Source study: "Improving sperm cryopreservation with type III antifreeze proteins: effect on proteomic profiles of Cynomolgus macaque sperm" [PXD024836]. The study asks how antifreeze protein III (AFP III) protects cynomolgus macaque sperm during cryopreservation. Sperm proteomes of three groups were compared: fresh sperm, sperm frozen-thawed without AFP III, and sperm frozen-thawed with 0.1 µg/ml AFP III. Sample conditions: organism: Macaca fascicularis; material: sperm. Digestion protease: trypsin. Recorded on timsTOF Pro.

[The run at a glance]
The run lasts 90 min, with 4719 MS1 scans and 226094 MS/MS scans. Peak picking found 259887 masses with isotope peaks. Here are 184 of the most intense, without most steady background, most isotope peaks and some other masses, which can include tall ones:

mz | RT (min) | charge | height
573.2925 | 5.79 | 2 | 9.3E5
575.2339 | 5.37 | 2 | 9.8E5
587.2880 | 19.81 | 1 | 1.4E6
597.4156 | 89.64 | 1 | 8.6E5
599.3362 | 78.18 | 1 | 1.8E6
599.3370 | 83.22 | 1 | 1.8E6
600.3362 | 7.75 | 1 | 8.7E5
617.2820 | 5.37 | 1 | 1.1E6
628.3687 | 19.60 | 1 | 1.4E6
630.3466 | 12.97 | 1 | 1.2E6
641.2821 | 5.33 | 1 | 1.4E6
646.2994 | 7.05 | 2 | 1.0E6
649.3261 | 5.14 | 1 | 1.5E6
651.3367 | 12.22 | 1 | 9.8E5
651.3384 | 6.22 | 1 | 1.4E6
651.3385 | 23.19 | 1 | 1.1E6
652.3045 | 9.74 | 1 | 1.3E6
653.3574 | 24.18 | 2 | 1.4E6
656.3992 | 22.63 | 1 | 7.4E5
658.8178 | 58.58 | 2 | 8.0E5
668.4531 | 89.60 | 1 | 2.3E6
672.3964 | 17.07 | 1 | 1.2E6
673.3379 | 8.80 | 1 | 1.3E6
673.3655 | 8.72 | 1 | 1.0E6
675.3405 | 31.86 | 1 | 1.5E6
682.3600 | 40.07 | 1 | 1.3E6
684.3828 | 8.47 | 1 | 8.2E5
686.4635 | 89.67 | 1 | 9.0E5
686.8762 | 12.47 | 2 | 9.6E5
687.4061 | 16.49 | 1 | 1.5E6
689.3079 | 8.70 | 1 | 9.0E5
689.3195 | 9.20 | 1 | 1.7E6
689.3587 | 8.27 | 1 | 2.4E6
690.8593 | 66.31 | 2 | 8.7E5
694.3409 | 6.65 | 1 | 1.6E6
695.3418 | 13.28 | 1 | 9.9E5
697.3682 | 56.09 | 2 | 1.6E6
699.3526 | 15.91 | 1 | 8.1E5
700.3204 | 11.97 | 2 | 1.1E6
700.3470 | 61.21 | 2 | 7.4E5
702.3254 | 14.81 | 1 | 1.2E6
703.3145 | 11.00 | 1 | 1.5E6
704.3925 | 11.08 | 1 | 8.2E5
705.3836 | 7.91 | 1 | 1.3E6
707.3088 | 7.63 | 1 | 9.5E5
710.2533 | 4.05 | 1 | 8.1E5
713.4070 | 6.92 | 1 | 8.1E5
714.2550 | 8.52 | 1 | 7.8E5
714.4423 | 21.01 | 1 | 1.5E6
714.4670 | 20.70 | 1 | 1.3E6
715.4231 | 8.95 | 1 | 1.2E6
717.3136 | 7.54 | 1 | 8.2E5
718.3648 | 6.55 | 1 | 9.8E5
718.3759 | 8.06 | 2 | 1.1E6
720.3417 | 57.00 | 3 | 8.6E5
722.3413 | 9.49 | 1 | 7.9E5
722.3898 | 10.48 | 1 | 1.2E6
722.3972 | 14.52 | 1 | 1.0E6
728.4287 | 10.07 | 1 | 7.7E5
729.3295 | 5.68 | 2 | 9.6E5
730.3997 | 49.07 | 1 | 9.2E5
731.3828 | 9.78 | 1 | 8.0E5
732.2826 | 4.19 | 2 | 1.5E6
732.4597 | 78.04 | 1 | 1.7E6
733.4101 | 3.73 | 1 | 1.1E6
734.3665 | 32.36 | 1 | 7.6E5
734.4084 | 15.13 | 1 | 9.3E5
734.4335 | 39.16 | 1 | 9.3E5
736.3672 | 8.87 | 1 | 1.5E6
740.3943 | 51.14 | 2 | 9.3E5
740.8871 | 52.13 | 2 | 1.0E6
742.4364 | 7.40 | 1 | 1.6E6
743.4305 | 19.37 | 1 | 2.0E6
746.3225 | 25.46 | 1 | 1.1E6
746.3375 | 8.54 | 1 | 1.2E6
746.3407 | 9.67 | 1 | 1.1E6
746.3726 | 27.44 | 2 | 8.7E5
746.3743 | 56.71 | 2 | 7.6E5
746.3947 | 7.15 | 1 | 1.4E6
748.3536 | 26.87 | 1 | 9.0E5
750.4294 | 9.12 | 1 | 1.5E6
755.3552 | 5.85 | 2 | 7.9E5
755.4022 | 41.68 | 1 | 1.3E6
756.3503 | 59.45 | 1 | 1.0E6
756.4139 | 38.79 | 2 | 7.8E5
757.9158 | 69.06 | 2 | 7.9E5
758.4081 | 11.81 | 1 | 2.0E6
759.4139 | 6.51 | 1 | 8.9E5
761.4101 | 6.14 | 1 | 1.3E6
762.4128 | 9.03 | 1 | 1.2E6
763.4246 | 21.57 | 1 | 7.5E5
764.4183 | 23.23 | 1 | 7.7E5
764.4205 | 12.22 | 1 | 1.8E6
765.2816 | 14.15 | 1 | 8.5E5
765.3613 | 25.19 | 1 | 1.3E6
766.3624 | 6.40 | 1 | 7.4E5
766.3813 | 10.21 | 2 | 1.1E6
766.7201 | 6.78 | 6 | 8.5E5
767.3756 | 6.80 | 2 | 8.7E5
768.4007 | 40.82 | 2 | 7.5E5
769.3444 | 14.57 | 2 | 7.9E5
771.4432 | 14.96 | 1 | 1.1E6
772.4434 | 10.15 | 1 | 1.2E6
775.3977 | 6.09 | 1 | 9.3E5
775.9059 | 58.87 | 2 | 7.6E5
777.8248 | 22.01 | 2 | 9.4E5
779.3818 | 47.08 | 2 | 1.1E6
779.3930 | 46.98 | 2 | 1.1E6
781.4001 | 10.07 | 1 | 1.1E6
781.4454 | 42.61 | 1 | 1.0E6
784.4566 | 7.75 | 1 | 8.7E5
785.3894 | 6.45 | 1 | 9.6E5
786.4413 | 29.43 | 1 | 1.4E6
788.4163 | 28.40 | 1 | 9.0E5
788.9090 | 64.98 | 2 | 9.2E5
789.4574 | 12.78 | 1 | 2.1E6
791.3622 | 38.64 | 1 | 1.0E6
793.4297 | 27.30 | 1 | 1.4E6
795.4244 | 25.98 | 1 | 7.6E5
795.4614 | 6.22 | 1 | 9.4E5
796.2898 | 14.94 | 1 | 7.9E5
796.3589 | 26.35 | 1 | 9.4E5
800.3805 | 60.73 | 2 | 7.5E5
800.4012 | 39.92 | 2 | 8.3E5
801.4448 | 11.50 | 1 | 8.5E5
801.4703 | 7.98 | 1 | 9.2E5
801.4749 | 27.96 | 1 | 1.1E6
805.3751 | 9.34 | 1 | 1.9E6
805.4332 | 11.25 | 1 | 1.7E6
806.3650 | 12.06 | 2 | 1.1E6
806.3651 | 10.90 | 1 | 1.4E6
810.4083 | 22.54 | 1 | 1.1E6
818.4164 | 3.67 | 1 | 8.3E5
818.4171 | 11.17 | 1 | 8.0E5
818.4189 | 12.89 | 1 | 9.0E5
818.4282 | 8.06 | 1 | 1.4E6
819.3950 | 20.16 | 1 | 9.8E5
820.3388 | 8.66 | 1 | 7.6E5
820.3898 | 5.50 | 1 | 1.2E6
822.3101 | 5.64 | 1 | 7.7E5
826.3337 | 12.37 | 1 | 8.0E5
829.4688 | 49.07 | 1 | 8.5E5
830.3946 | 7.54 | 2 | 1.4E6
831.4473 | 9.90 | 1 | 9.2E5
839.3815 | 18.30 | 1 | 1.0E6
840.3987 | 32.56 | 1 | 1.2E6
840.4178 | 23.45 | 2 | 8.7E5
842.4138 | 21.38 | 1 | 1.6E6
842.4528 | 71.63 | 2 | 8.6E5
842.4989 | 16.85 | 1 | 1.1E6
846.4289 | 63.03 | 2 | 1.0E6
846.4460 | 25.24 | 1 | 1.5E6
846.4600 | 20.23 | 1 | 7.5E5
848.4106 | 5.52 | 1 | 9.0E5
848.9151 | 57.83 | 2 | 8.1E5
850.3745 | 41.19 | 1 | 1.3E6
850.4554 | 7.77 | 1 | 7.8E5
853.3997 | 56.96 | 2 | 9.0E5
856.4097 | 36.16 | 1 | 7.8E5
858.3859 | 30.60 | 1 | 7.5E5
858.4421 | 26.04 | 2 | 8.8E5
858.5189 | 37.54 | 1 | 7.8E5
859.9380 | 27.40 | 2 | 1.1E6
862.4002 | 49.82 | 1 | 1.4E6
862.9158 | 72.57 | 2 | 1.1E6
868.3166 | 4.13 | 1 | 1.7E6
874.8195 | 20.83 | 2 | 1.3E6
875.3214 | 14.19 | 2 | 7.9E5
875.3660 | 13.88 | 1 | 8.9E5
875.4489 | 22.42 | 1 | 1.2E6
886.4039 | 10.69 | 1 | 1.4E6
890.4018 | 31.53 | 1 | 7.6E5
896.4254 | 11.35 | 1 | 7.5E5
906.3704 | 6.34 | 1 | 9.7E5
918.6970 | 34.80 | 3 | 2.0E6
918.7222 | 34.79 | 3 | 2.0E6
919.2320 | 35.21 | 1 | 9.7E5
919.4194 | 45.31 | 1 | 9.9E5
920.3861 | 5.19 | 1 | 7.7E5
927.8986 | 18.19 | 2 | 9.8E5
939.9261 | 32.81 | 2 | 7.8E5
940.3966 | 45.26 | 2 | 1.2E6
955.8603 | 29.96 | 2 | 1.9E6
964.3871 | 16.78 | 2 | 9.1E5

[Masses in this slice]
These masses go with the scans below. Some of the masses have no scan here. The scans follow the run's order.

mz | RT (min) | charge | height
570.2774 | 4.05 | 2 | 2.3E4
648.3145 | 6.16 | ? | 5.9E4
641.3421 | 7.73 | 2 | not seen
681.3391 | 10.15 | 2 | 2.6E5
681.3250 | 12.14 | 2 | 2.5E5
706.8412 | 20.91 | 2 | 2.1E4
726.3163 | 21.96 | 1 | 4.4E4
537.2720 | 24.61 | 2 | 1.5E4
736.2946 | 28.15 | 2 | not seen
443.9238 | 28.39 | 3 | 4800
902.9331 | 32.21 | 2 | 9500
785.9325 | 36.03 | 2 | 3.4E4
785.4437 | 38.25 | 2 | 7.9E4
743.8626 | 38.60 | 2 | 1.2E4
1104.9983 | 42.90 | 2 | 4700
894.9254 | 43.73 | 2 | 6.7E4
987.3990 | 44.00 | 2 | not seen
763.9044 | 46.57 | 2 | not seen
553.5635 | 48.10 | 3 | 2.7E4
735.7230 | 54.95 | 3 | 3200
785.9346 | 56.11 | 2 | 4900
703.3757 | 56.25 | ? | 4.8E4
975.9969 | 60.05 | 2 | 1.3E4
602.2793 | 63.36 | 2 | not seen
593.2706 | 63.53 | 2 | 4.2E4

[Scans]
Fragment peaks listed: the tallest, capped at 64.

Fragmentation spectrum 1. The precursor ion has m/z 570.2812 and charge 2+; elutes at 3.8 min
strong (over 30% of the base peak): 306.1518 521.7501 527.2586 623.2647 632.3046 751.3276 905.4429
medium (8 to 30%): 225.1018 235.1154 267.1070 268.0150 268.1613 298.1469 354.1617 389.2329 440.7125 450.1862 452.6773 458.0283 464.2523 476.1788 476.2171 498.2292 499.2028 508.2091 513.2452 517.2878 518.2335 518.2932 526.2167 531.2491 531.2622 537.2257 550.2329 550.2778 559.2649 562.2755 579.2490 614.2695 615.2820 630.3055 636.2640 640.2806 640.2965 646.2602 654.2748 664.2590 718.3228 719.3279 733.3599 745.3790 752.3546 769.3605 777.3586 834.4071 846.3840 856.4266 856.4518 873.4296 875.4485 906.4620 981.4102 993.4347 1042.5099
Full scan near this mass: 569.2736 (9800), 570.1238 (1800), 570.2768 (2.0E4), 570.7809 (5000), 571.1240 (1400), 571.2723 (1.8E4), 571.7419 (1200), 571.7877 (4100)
Proposed peptide: PHATSEQIEK
Confidence in the match: 99%
Could also be: none in contention
Ion assignments: {"235.1154": "b2", "306.1518": "b3", "389.2329": "y3", "476.2171": "b5-H2O", "513.2452": "y9-NH3(2+)", "517.2878": "y4", "521.7501": "y9(2+)", "623.2647": "b6", "733.3599": "y6", "751.3276": "b7", "834.4071": "y7", "905.4429": "y8", "1042.5099": "y9"}

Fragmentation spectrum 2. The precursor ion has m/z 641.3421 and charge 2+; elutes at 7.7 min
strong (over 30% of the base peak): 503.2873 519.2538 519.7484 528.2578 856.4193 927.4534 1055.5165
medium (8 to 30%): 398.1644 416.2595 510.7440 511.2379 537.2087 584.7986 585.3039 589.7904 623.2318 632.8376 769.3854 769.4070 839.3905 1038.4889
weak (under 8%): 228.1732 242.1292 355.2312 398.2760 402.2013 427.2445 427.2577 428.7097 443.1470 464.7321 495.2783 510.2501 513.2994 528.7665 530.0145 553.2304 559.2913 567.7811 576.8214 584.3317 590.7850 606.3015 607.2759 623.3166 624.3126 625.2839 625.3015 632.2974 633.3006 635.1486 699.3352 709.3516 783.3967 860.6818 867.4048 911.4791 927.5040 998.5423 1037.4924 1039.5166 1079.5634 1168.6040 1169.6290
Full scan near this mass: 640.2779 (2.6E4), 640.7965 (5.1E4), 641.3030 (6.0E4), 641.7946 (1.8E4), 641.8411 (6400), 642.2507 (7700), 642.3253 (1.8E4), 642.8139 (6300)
Proposed peptide: LIQASEHSLQR
Confidence in the match: 99%
Could also be: none in contention
Ion assignments: {"355.2312": "b3", "416.2595": "y3", "428.7097": "y7(2+)", "495.2783": "b5-H2O", "503.2873": "y4", "513.2994": "b5", "519.2538": "y9-H2O(2+)", "519.7484": "y9-NH3(2+)", "528.2578": "y9(2+)", "584.7986": "y10(2+)", "623.3166": "y5-NH3", "625.3015": "b6-NH3", "632.8376": "precursor-NH3(2+)", "769.3854": "y6", "839.3905": "y7-NH3", "856.4193": "y7", "927.4534": "y8", "1037.4924": "y9-H2O", "1038.4889": "y9-NH3", "1055.5165": "y9", "1168.6040": "y10"}

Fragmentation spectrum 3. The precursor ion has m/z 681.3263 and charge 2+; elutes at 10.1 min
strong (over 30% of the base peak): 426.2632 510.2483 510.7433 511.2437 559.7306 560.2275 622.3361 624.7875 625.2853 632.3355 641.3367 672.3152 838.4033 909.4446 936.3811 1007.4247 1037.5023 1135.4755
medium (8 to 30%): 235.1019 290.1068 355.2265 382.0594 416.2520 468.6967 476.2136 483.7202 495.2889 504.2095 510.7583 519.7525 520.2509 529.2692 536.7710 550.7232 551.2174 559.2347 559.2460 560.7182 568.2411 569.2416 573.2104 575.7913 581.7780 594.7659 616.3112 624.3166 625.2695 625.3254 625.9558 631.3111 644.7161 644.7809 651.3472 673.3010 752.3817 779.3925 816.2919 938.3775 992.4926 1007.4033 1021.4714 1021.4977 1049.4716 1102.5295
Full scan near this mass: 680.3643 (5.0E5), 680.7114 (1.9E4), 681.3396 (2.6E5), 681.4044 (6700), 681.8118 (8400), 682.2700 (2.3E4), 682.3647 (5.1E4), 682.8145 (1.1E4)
Against scan 2, the neutral mass is about 79.97 Da heavier. Shared peaks include scan 2's b3 and y3. Moved by the same mass, divided by the ion's charge: that scan's y7 to 936.3811, y7(2+) to 468.6967, y8 to 1007.4247, y9 to 1135.4755, y9(2+) to 568.2411.
Proposed peptide: LIQASEHS[+79.9663]LQR
Confidence in the match: 98%
Could also be: none in contention
Ion assignments: {"355.2265": "b3", "416.2520": "y3", "426.2632": "b4", "468.6967": "y7(2+)", "495.2889": "b5-H2O", "504.2095": "y8(2+)", "559.2460": "y9-H2O(2+)", "559.7306": "y9-NH3(2+)", "560.2275": "y9-NH3(2+) iso1", "568.2411": "y9(2+)", "575.7913": "y10-H3PO4(2+)", "622.3361": "y5-H3PO4", "624.3166": "b6-H2O", "624.7875": "y10(2+)", "625.3254": "b6-NH3", "632.3355": "precursor-H3PO4(2+)", "672.3152": "precursor-H2O(2+)", "779.3925": "b7", "838.4033": "y7-H3PO4", "909.4446": "y8-H3PO4", "936.3811": "y7", "1007.4247": "y8", "1037.5023": "y9-H3PO4", "1135.4755": "y9"}

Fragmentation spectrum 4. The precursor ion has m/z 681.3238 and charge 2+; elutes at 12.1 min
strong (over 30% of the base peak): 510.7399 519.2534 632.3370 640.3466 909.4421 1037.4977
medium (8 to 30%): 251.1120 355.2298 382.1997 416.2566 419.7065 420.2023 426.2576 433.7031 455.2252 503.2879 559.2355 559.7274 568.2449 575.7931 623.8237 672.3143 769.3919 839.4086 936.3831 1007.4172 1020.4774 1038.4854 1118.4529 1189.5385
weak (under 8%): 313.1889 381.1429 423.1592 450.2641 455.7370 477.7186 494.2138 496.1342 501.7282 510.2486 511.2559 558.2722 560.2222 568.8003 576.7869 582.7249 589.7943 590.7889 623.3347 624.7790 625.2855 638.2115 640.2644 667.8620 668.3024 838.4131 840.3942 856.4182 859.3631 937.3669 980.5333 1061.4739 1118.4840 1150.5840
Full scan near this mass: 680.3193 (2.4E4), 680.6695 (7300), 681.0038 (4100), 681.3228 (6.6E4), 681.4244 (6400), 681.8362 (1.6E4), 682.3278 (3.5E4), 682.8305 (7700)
The same precursor as scan 3, but 2 min later. A modification may sit on another residue here, which would move the fragments between the two sites. Shared peaks include that scan's b3, y3, y7, y8, y9(2+) and y10(2+).
Proposed peptide: LIQAS[+79.9663]EHSLQR
Confidence in the match: 99%
Could also be: none in contention
Ion assignments: {"355.2298": "b3", "416.2566": "y3", "419.7065": "y7-H3PO4(2+)", "455.2252": "y8-H3PO4(2+)", "503.2879": "y4", "519.2534": "y9-H3PO4(2+)", "559.2355": "y9-H2O(2+)", "559.7274": "y9-NH3(2+)", "568.2449": "y9(2+)", "575.7931": "y10-H3PO4(2+)", "624.7790": "y10(2+)", "625.2855": "y10(2+) iso1", "632.3370": "precursor-H3PO4(2+)", "640.3466": "y5", "672.3143": "precursor-H2O(2+)", "769.3919": "y6", "838.4131": "y7-H3PO4", "859.3631": "b7", "909.4421": "y8-H3PO4", "936.3831": "y7", "1007.4172": "y8", "1037.4977": "y9-H3PO4", "1118.4529": "y9-NH3", "1150.5840": "y10-H3PO4"}

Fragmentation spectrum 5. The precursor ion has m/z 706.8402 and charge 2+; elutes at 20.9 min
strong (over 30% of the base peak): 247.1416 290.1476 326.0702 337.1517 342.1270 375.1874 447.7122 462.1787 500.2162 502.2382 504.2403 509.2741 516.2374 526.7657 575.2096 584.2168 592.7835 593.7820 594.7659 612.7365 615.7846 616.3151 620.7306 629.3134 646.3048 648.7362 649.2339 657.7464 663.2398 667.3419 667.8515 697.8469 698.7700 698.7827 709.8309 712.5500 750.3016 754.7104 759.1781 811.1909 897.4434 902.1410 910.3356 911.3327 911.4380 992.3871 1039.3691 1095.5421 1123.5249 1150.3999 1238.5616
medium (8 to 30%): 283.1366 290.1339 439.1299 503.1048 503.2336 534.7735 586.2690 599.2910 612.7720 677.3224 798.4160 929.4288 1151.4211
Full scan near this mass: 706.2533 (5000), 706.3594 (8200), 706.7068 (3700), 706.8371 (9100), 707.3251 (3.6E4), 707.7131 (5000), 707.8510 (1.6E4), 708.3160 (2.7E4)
Proposed peptide: Q[-17.0265]AYRPQGLPEDR
Confidence in the match: 65%
Could also be: none in contention
Ion assignments: {"290.1476": "y2", "447.7122": "y8-NH3(2+)", "502.2382": "b4", "516.2374": "y4", "599.2910": "b5", "629.3134": "y5", "697.8469": "precursor-H2O(2+)", "897.4434": "b8", "911.4380": "y8", "1123.5249": "b10", "1238.5616": "b11"}

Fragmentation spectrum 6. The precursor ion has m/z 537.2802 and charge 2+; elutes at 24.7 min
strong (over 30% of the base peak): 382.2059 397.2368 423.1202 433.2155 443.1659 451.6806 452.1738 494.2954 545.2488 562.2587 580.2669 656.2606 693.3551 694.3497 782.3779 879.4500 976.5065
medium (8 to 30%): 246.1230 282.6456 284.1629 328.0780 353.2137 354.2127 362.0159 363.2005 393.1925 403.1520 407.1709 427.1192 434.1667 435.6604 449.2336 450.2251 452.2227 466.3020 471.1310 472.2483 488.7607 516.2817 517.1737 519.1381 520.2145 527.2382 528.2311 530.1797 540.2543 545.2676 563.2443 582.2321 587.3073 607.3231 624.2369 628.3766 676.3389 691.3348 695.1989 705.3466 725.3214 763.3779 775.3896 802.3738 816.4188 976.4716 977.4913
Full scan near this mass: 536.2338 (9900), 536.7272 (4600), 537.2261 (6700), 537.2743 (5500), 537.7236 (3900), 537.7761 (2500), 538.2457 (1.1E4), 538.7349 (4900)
Proposed peptide: PPSVIMSSQK
Confidence in the match: 99%
Could also be: none in contention
Ion assignments: {"363.2005": "b4-H2O", "434.1667": "MSSQ internal", "449.2336": "y4", "466.3020": "a5", "488.7607": "y9(2+)", "494.2954": "b5", "562.2587": "y5-H2O", "563.2443": "y5-NH3", "580.2669": "y5", "607.3231": "b6-H2O", "676.3389": "y6-NH3", "693.3551": "y6", "694.3497": "b7-H2O", "775.3896": "y7-NH3", "879.4500": "y8", "976.5065": "y9"}

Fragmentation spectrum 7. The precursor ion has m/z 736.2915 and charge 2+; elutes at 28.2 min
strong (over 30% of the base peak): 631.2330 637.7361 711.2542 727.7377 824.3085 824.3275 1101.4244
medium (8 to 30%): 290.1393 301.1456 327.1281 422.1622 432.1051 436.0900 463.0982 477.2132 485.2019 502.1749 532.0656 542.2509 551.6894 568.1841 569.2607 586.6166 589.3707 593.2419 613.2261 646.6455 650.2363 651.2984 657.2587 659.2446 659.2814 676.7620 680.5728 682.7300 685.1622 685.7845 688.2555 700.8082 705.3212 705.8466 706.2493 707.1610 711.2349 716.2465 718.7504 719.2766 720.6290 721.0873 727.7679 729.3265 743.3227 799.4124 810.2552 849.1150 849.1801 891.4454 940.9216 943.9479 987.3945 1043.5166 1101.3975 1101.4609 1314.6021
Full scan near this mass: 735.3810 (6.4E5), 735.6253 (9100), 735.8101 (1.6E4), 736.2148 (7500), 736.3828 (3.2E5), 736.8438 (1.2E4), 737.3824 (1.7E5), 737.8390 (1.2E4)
Proposed peptide: TGPDNYITC[+57.0215]C[+57.0215]DR
Confidence in the match: 99%
Could also be: none in contention
Ion assignments: {"327.1281": "PDN internal", "485.2019": "b5", "631.2330": "b6-NH3", "657.2587": "y10(2+)", "676.7620": "y11-H2O(2+)", "685.7845": "y11(2+)", "711.2542": "y5", "743.3227": "b7-H2O", "824.3275": "y6", "987.3945": "y7", "1101.4609": "y8"}

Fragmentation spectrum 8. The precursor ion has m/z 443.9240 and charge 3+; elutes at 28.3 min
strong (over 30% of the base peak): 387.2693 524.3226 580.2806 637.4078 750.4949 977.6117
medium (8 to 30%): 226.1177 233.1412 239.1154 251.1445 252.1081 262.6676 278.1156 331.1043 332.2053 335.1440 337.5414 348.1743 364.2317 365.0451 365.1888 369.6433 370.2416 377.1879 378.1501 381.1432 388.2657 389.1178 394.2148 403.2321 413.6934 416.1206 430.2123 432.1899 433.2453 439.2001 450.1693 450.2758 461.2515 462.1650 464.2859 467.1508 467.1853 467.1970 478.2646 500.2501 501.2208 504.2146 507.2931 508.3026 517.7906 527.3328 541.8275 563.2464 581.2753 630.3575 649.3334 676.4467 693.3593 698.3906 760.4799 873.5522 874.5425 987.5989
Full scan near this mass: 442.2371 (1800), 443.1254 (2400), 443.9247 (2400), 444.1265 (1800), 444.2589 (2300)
Proposed peptide: NTHNLLIHLVR
Confidence in the match: 99%
Could also be: none in contention
Ion assignments: {"252.1081": "HN internal", "262.6676": "y4(2+)", "335.1440": "b3-H2O", "364.2317": "LIH internal", "365.1888": "HNL internal", "370.2416": "y3-NH3", "387.2693": "y3", "439.2001": "a4", "450.1693": "b4-NH3", "467.1970": "b4", "524.3226": "y4", "580.2806": "b5", "637.4078": "y5", "693.3593": "b6", "750.4949": "y6", "977.6117": "y8"}

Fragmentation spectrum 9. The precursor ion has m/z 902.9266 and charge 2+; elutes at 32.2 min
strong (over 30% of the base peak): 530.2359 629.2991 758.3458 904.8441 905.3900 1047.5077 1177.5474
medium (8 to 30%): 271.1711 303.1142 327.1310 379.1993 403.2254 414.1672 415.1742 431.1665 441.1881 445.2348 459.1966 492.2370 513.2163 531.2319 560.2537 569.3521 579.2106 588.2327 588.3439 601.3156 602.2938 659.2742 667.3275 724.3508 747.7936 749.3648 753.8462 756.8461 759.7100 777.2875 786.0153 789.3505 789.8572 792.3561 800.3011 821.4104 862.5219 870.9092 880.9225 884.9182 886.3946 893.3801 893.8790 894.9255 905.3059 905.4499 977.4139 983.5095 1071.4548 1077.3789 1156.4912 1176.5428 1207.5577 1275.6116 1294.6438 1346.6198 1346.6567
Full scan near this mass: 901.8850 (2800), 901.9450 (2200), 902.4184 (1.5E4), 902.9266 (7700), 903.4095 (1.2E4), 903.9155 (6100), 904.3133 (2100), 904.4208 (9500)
Proposed peptide: AVGAC[+57.0215]AVEPESM[+15.9949]AIIDR
Confidence in the match: 90%
Could also be: none in contention
Ion assignments: {"403.2254": "y3", "441.1881": "b5-H2O", "459.1966": "b5", "530.2359": "b6", "629.2991": "b7", "753.8462": "y13(2+)", "758.3458": "b8", "789.3505": "y14(2+)", "789.8572": "y14(2+) iso1", "821.4104": "y7", "983.5095": "y9-CH4SO", "1047.5077": "y9", "1071.4548": "b11", "1176.5428": "y10", "1275.6116": "y11", "1346.6567": "y12"}

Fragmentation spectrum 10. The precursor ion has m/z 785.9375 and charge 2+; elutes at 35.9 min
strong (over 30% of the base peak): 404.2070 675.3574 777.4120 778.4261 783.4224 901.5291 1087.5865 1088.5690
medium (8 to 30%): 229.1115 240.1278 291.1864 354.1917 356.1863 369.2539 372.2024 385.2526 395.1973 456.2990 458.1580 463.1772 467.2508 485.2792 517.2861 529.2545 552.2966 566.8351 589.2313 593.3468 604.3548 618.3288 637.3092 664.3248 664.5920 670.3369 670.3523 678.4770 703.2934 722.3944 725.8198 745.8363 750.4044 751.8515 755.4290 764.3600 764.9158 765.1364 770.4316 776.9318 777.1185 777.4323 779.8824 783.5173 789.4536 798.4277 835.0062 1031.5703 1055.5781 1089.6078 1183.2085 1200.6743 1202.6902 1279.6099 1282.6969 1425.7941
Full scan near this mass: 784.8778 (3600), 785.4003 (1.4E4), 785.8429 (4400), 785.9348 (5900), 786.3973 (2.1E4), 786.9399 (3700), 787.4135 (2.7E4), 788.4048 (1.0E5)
Proposed peptide: KQNLGELIGTLN[+0.9840]AAK
Confidence in the match: 90%
Could also be: none in contention
Ion assignments: {"240.1278": "b2-NH3", "356.1863": "QNL internal", "404.2070": "y4", "467.2508": "b4-NH3", "517.2861": "y5", "618.3288": "y6", "670.3523": "b6", "675.3574": "y7", "755.4290": "a7", "770.4316": "y8-H2O", "776.9318": "precursor-H2O(2+)", "777.4323": "precursor-NH3(2+)", "783.4224": "b7", "901.5291": "y9", "1087.5865": "y11", "1200.6743": "y12", "1282.6969": "b12"}

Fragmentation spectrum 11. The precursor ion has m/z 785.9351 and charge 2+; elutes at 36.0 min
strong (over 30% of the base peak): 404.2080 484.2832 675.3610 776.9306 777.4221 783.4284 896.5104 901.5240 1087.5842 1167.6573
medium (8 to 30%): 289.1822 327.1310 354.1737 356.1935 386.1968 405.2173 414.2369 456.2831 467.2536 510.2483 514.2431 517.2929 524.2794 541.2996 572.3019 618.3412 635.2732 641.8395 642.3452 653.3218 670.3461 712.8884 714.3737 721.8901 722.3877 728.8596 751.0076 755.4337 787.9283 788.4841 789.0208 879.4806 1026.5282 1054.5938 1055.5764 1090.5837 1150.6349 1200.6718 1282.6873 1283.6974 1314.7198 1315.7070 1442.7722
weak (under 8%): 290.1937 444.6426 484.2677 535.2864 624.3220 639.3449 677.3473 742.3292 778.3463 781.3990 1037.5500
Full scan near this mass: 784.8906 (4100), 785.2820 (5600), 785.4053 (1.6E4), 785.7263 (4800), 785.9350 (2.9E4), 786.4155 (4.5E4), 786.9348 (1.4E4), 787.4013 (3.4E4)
The same precursor as scan 10 and at about the same time. The peaks in common include that scan's b12, y4, y5, y6, y7, y9, y11 and y12.
Proposed peptide: KQNLGELIGTLN[+0.9840]AAK
Confidence in the match: 99%
Could also be: none in contention
Ion assignments: {"289.1822": "y3", "354.1737": "b3-NH3", "386.1968": "y4-H2O", "404.2080": "y4", "467.2536": "b4-NH3", "484.2832": "b4", "517.2929": "y5", "524.2794": "b5-NH3", "535.2864": "y11-H2O(2+)", "541.2996": "b5", "618.3412": "y6", "641.8395": "b12(2+)", "642.3452": "b12(2+) iso1", "653.3218": "b6-NH3", "670.3461": "b6", "675.3610": "y7", "712.8884": "b14(2+)", "721.8901": "y14(2+)", "722.3877": "y14(2+) iso1", "755.4337": "a7", "776.9306": "precursor-H2O(2+)", "777.4221": "precursor-NH3(2+)", "783.4284": "b7", "879.4806": "b8-NH3", "896.5104": "b8", "901.5240": "y9", "1037.5500": "b10-NH3", "1087.5842": "y11", "1150.6349": "b11-NH3", "1167.6573": "b11", "1200.6718": "y12", "1282.6873": "b12", "1283.6974": "b12 iso1", "1314.7198": "y13", "1442.7722": "y14"}

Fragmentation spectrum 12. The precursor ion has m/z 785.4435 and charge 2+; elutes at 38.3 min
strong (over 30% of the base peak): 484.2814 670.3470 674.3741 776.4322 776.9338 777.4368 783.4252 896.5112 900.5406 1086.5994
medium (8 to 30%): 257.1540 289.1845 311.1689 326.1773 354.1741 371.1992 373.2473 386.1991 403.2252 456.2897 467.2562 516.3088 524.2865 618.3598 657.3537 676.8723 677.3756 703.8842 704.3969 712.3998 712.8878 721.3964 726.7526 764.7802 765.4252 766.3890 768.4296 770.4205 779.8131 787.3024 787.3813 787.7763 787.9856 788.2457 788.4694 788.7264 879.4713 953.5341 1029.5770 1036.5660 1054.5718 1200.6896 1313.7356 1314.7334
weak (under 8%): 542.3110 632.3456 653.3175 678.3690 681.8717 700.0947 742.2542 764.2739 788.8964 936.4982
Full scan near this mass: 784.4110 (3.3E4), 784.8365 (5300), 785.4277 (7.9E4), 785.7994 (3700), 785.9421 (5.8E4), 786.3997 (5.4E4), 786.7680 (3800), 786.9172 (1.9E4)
Relative to scan 11, the neutral mass is about 0.98 Da lighter. The peaks in common include that scan's b4, b6, b7, b8 and y3. Shifted by that mass, divided by the ion's charge: scan 11's b14(2+) to 712.3998, y4 to 403.2252, y5 to 516.3088, y7 to 674.3741, y9 to 900.5406.
Proposed peptide: KQNLGELIGTLNAAK
Confidence in the match: 99%
Could also be: none in contention
Ion assignments: {"257.1540": "b2", "289.1845": "y3", "354.1741": "b3-NH3", "371.1992": "b3", "386.1991": "y4-NH3", "403.2252": "y4", "456.2897": "a4", "467.2562": "b4-NH3", "484.2814": "b4", "516.3088": "y5", "632.3456": "b12-H2O(2+)", "653.3175": "b6-NH3", "657.3537": "y7-NH3", "670.3470": "b6", "674.3741": "y7", "676.8723": "b13(2+)", "677.3756": "b13(2+) iso1", "703.8842": "b14-NH3(2+)", "712.3998": "b14(2+)", "712.8878": "y14-NH3(2+)", "721.3964": "y14(2+)", "765.4252": "b7-H2O", "776.4322": "precursor-H2O(2+)", "776.9338": "precursor-NH3(2+)", "777.4368": "precursor-NH3(2+) iso1", "783.4252": "b7", "896.5112": "b8", "900.5406": "y9", "936.4982": "b9-NH3", "953.5341": "b9", "1029.5770": "y10", "1036.5660": "b10-H2O", "1054.5718": "b10", "1086.5994": "y11", "1313.7356": "y13"}

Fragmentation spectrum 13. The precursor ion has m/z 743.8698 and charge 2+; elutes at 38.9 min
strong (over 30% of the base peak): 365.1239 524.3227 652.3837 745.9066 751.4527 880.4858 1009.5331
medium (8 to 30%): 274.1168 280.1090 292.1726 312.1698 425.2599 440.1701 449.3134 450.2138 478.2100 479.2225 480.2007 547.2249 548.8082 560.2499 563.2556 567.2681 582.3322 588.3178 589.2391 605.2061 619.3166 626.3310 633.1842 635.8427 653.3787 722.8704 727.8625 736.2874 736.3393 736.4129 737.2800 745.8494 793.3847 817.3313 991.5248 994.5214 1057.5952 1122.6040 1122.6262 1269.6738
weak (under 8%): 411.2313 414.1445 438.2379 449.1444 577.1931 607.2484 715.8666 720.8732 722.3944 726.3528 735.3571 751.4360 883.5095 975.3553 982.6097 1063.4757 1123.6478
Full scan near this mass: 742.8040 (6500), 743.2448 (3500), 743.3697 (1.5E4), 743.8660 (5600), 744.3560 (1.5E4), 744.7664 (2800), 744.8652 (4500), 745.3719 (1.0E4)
Proposed peptide: GC[+57.0215]FIEEVQVLHR
Confidence in the match: 99%
Could also be: none in contention
Ion assignments: {"312.1698": "y2", "365.1239": "b3", "425.2599": "y3", "450.2138": "a4", "478.2100": "b4", "524.3227": "y4", "589.2391": "b5-H2O", "607.2484": "b5", "626.3310": "y10-H2O(2+)", "652.3837": "y5", "735.3571": "precursor-NH3(2+)", "736.2874": "b6", "751.4527": "y6", "817.3313": "b7-H2O", "880.4858": "y7", "991.5248": "y8-H2O", "1009.5331": "y8", "1122.6262": "y9", "1269.6738": "y10"}

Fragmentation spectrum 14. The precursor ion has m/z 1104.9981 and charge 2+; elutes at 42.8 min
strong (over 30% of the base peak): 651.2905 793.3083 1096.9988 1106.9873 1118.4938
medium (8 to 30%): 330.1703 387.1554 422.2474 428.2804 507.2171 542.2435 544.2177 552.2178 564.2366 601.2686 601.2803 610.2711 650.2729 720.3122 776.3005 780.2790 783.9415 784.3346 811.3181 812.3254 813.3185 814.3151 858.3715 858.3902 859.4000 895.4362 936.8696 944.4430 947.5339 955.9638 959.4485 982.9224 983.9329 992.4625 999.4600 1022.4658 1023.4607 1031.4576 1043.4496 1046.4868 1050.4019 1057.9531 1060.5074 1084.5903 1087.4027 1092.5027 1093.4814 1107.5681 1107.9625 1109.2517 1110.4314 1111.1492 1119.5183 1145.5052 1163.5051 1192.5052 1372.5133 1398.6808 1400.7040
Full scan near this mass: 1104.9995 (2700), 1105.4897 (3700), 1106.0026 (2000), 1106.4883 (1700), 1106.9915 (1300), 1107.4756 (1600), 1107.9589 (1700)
Proposed peptide: FVTTDSC[+57.0215]PLAASTC[+57.0215]YSSTLK
Confidence in the match: 90%
Could also be: none in contention
Ion assignments: {"651.2905": "b6", "793.3083": "b7-H2O", "811.3181": "b7", "858.3902": "y7", "959.4485": "y8", "1022.4658": "y19-H2O(2+)", "1031.4576": "y19(2+)", "1046.4868": "y9", "1092.5027": "b10", "1145.5052": "b11-H2O", "1163.5051": "b11", "1398.6808": "y13"}

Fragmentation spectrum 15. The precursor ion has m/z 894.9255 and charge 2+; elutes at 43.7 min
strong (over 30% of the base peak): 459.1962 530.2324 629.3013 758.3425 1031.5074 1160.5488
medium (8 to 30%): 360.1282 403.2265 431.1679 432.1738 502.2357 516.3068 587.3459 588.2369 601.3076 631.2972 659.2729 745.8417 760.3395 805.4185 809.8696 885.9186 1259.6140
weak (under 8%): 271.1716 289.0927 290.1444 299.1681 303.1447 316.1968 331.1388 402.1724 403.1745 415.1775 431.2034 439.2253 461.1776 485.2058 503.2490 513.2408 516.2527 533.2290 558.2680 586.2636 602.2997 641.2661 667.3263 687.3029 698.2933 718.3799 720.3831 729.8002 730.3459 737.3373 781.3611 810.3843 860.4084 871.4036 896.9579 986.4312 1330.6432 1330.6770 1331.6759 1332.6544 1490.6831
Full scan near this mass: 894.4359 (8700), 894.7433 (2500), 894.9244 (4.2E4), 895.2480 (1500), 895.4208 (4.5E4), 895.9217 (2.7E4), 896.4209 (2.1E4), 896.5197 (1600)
Compared with scan 9, the neutral mass is about 16.00 Da lighter. The peaks in common include that scan's b5, b6, b7, b8 and y3. Moved by the same mass: that scan's y7 to 805.4185, y9 to 1031.5074, y10 to 1160.5488, y11 to 1259.6140, y12 to 1330.6432.
Proposed peptide: AVGAC[+57.0215]AVEPESMAIIDR
Confidence in the match: 99%
Could also be: none in contention
Ion assignments: {"271.1716": "a4", "289.0927": "GAC[+57.0215] internal", "290.1444": "y2", "299.1681": "b4", "331.1388": "C[+57.0215]AV internal", "360.1282": "GAC[+57.0215]A internal", "403.2265": "y3", "431.2034": "a5", "459.1962": "b5", "502.2357": "a6", "516.2527": "y9(2+)", "516.3068": "y4", "530.2324": "b6", "587.3459": "y5", "601.3076": "a7", "629.3013": "b7", "718.3799": "y6", "730.3459": "a8", "737.3373": "y13-NH3(2+)", "745.8417": "y13(2+)", "758.3425": "b8", "781.3611": "y14(2+)", "805.4185": "y7", "809.8696": "y15(2+)", "885.9186": "precursor-H2O(2+)", "1031.5074": "y9", "1160.5488": "y10", "1259.6140": "y11", "1330.6432": "y12", "1490.6831": "y13"}

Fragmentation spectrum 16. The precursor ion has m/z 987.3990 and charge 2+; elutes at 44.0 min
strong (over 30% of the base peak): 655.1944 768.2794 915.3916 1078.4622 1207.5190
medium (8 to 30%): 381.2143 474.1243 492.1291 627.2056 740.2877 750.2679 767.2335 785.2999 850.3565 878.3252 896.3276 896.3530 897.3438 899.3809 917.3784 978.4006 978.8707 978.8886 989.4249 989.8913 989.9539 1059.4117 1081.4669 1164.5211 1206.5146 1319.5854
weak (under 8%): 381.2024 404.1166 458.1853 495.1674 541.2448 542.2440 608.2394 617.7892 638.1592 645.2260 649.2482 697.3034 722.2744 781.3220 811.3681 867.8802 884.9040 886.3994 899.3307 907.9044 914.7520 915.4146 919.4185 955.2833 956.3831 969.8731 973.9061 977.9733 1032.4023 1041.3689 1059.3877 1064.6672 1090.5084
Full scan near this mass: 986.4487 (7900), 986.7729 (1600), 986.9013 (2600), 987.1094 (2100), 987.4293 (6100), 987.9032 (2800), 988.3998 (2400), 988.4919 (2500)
Proposed peptide: C[+57.0215]DTDYIQYPNYC[+57.0215]SFK
Confidence in the match: 90%
Could also be: none in contention
Ion assignments: {"381.2143": "y3", "474.1243": "b4-H2O", "492.1291": "b4", "495.1674": "DTDY internal", "541.2448": "y4", "627.2056": "a5", "655.1944": "b5", "740.2877": "a6", "750.2679": "b6-H2O", "768.2794": "b6", "878.3252": "b7-H2O", "896.3530": "b7", "915.3916": "y7", "978.4006": "precursor-H2O(2+)", "978.8886": "precursor-NH3(2+)", "1059.4117": "b8", "1078.4622": "y8", "1206.5146": "y9", "1319.5854": "y10"}

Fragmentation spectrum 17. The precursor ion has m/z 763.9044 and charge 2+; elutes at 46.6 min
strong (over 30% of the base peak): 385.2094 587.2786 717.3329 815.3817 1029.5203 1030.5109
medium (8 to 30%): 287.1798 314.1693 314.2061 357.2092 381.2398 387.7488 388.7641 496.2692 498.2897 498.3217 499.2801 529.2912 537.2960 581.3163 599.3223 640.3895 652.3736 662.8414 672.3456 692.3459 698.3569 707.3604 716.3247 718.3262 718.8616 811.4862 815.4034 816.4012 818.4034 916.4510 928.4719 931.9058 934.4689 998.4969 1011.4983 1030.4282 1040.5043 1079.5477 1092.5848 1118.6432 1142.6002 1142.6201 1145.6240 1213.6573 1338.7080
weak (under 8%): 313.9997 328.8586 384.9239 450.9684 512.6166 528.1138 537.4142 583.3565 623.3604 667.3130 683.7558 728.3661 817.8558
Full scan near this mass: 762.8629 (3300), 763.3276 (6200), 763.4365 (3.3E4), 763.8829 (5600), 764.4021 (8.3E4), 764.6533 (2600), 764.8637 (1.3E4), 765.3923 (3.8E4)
Proposed peptide: LAEAITLVESTHSR
Confidence in the match: 99%
Could also be: none in contention
Ion assignments: {"314.1693": "b3", "314.2061": "TLV internal", "357.2092": "a4", "385.2094": "b4", "498.2897": "b5", "581.3163": "b6-H2O", "587.2786": "y5", "662.8414": "y12-H2O(2+)", "698.3569": "y13-H2O(2+)", "707.3604": "y13(2+)", "716.3247": "y6", "811.4862": "b8", "815.4034": "y7", "928.4719": "y8", "1011.4983": "y9-H2O", "1029.5203": "y9", "1142.6201": "y10", "1213.6573": "y11"}

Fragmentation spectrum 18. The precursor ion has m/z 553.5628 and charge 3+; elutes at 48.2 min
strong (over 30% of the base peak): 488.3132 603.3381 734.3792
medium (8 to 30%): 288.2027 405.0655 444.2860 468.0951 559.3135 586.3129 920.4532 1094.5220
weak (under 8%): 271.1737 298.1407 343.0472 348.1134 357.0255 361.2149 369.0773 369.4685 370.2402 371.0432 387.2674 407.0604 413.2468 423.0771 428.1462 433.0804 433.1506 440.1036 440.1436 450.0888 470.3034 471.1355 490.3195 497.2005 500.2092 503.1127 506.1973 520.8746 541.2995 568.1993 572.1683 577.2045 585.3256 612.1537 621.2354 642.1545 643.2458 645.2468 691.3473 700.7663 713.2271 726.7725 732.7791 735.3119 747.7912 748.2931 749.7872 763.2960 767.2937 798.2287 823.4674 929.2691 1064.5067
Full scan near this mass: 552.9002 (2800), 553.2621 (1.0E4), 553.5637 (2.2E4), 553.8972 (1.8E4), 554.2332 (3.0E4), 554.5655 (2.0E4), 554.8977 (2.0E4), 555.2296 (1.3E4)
Proposed peptide: unknown

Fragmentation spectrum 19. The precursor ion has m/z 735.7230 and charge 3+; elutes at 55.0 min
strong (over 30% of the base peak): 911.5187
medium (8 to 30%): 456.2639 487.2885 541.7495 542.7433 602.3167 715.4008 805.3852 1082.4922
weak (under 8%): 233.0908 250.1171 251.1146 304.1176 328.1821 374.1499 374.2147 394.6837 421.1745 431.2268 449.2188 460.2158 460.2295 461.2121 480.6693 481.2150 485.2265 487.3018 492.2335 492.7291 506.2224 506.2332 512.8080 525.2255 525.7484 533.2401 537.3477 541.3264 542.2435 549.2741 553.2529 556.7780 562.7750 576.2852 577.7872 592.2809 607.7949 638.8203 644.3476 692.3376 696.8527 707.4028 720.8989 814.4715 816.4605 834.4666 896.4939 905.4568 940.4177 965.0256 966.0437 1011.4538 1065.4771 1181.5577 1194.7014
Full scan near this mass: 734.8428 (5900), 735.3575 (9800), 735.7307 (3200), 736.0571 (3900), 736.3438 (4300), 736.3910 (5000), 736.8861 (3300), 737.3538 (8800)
Proposed peptide: NYPEGHK[+43.0058]AAAVLPVLDLAQR
Confidence in the match: 75%
Could also be: [+43.0058]-NYPEGHKAAAVLPVLDLAQR (10%)
The site of the modification is ambiguous.
Ion assignments for the leading candidate: {"250.1171": "a2", "328.1821": "VLD internal", "374.2147": "y3", "456.2639": "y8(2+)", "487.3018": "y4", "506.2332": "b9(2+)", "512.8080": "y9(2+)", "533.2401": "b10-NH3(2+)", "541.7495": "b10(2+)", "592.2809": "PEGHK[+43.0058] internal", "602.3167": "y5", "638.8203": "b12-H2O(2+)", "715.4008": "y6", "814.4715": "y7", "911.5187": "y8", "940.4177": "b8", "1011.4538": "b9", "1065.4771": "b10-NH3", "1082.4922": "b10", "1181.5577": "b11", "1194.7014": "y11"}

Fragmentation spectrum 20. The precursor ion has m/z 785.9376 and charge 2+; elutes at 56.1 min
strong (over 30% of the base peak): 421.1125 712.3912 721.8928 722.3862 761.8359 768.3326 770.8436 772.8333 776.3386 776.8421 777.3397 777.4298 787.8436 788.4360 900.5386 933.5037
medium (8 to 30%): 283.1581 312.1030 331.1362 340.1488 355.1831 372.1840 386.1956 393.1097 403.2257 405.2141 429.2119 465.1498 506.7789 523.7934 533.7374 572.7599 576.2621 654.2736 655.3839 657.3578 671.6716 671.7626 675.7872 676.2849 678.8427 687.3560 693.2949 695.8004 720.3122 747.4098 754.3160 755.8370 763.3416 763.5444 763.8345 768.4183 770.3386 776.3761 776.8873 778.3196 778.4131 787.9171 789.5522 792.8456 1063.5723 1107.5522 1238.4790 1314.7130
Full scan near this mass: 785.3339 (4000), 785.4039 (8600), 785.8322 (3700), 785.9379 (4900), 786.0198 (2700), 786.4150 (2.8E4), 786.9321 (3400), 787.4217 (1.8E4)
Proposed peptide: none found

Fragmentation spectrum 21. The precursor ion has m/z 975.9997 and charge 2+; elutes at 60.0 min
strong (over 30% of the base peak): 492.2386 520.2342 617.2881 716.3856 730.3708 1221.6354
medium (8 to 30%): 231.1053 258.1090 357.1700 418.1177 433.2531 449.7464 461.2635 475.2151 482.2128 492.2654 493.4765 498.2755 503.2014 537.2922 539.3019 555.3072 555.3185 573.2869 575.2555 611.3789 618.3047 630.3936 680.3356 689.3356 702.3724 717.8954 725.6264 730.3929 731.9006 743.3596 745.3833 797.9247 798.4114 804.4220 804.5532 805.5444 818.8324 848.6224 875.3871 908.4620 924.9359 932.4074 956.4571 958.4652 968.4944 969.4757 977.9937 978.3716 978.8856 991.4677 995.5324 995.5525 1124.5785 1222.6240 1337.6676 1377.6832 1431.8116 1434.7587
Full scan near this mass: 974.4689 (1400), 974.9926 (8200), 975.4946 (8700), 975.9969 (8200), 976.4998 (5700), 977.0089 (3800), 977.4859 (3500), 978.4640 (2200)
Proposed peptide: LENYPIPEPGPN[+0.9840]EVLLR
Confidence in the match: 90%
Could also be: none in contention
Ion assignments: {"357.1700": "b3", "449.7464": "y8(2+)", "492.2386": "a4", "498.2755": "y9(2+)", "503.2014": "b4-NH3", "520.2342": "b4", "611.3789": "y5-H2O", "617.2881": "b5", "702.3724": "a6", "716.3856": "y13(2+)", "730.3708": "b6", "797.9247": "y14(2+)", "956.4571": "b8", "995.5525": "y9", "1124.5785": "y10", "1221.6354": "y11"}

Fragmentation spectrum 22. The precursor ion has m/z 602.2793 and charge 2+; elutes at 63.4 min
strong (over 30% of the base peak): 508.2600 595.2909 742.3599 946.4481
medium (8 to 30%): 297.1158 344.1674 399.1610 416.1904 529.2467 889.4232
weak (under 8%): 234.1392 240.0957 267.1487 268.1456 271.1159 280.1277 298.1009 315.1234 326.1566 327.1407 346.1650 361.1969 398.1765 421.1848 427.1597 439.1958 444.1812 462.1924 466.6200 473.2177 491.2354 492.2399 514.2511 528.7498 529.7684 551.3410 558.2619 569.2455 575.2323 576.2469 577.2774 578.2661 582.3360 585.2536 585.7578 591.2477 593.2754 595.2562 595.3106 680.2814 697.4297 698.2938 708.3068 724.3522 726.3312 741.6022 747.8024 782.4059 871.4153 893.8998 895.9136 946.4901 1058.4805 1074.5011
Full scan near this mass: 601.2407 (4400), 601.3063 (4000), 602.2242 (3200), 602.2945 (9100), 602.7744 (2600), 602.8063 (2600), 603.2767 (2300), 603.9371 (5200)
Proposed peptide: EQGFFSFWR
Confidence in the match: 99%
Could also be: none in contention
Ion assignments: {"240.0957": "b2-H2O", "297.1158": "b3-H2O", "298.1009": "b3-NH3", "315.1234": "b3", "344.1674": "y2-NH3", "361.1969": "y2", "421.1848": "SFW internal", "444.1812": "b4-H2O", "462.1924": "b4", "491.2354": "y3-NH3", "508.2600": "y3", "528.7498": "y8-H2O(2+)", "529.2467": "y8-NH3(2+)", "577.2774": "y4-H2O", "578.2661": "y4-NH3", "591.2477": "b5-H2O", "593.2754": "precursor-H2O(2+)", "595.2909": "y4", "724.3522": "y5-H2O", "742.3599": "y5", "871.4153": "y6-H2O", "889.4232": "y6", "946.4481": "y7", "1074.5011": "y8"}

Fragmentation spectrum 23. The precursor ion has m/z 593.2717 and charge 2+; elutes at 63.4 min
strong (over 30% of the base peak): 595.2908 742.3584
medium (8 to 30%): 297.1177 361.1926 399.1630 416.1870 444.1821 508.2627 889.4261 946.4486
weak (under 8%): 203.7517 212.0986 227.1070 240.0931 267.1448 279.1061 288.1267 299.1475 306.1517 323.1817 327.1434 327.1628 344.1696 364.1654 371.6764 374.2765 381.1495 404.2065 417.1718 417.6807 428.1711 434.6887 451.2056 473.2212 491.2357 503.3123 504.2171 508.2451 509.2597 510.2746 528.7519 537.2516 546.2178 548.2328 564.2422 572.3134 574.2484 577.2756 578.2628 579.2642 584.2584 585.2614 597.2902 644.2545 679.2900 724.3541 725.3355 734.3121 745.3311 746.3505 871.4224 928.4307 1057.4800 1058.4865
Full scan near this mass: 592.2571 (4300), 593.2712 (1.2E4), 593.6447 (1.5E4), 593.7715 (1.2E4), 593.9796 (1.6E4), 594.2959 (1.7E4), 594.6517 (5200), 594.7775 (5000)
Against scan 22, this peptide measures about 18.02 Da lighter. Shared peaks include that scan's y2, y3, y4, y5, y6 and y7. Shifted by that mass: scan 22's b4 to 444.1821.
Proposed peptide: [-18.0106]-EQGFFSFWR
Confidence in the match: 75%
Could also be: none in contention
Ion assignments: {"212.0986": "a2", "240.0931": "b2", "279.1061": "b3-H2O", "297.1177": "b3", "344.1696": "y2-NH3", "361.1926": "y2", "416.1870": "a4", "444.1821": "b4", "491.2357": "y3-NH3", "508.2627": "y3", "528.7519": "y8-H2O(2+)", "577.2756": "y4-H2O", "578.2628": "y4-NH3", "584.2584": "precursor-H2O(2+)", "595.2908": "y4", "724.3541": "y5-H2O", "725.3355": "y5-NH3", "742.3584": "y5", "871.4224": "y6-H2O", "889.4261": "y6", "928.4307": "y7-H2O", "946.4486": "y7", "1057.4800": "y8-NH3", "1058.4865": "y8-NH3 iso1"}

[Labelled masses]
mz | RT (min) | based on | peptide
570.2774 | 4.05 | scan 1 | PHATSEQIEK
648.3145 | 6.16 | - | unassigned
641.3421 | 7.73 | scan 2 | LIQASEHSLQR
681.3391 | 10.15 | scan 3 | LIQASEHS[+79.9663]LQR
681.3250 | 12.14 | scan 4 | LIQAS[+79.9663]EHSLQR
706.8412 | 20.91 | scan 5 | Q[-17.0265]AYRPQGLPEDR (uncertain)
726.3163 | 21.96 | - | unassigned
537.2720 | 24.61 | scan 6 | PPSVIMSSQK
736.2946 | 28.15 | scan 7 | TGPDNYITC[+57.0215]C[+57.0215]DR
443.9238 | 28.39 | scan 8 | NTHNLLIHLVR
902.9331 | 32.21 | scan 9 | AVGAC[+57.0215]AVEPESM[+15.9949]AIIDR
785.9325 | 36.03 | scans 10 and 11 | KQNLGELIGTLN[+0.9840]AAK
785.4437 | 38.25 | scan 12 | KQNLGELIGTLNAAK
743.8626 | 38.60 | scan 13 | GC[+57.0215]FIEEVQVLHR
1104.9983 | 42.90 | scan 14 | FVTTDSC[+57.0215]PLAASTC[+57.0215]YSSTLK
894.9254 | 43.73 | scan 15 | AVGAC[+57.0215]AVEPESMAIIDR
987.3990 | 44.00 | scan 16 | C[+57.0215]DTDYIQYPNYC[+57.0215]SFK
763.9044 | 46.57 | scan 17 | LAEAITLVESTHSR
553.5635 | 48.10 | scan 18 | unassigned
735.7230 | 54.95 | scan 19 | NYPEGHK[+43.0058]AAAVLPVLDLAQR (site uncertain)
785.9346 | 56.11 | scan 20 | unassigned
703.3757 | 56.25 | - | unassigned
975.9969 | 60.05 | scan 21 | LENYPIPEPGPN[+0.9840]EVLLR
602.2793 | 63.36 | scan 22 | EQGFFSFWR
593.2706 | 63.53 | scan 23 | [-18.0106]-EQGFFSFWR (uncertain)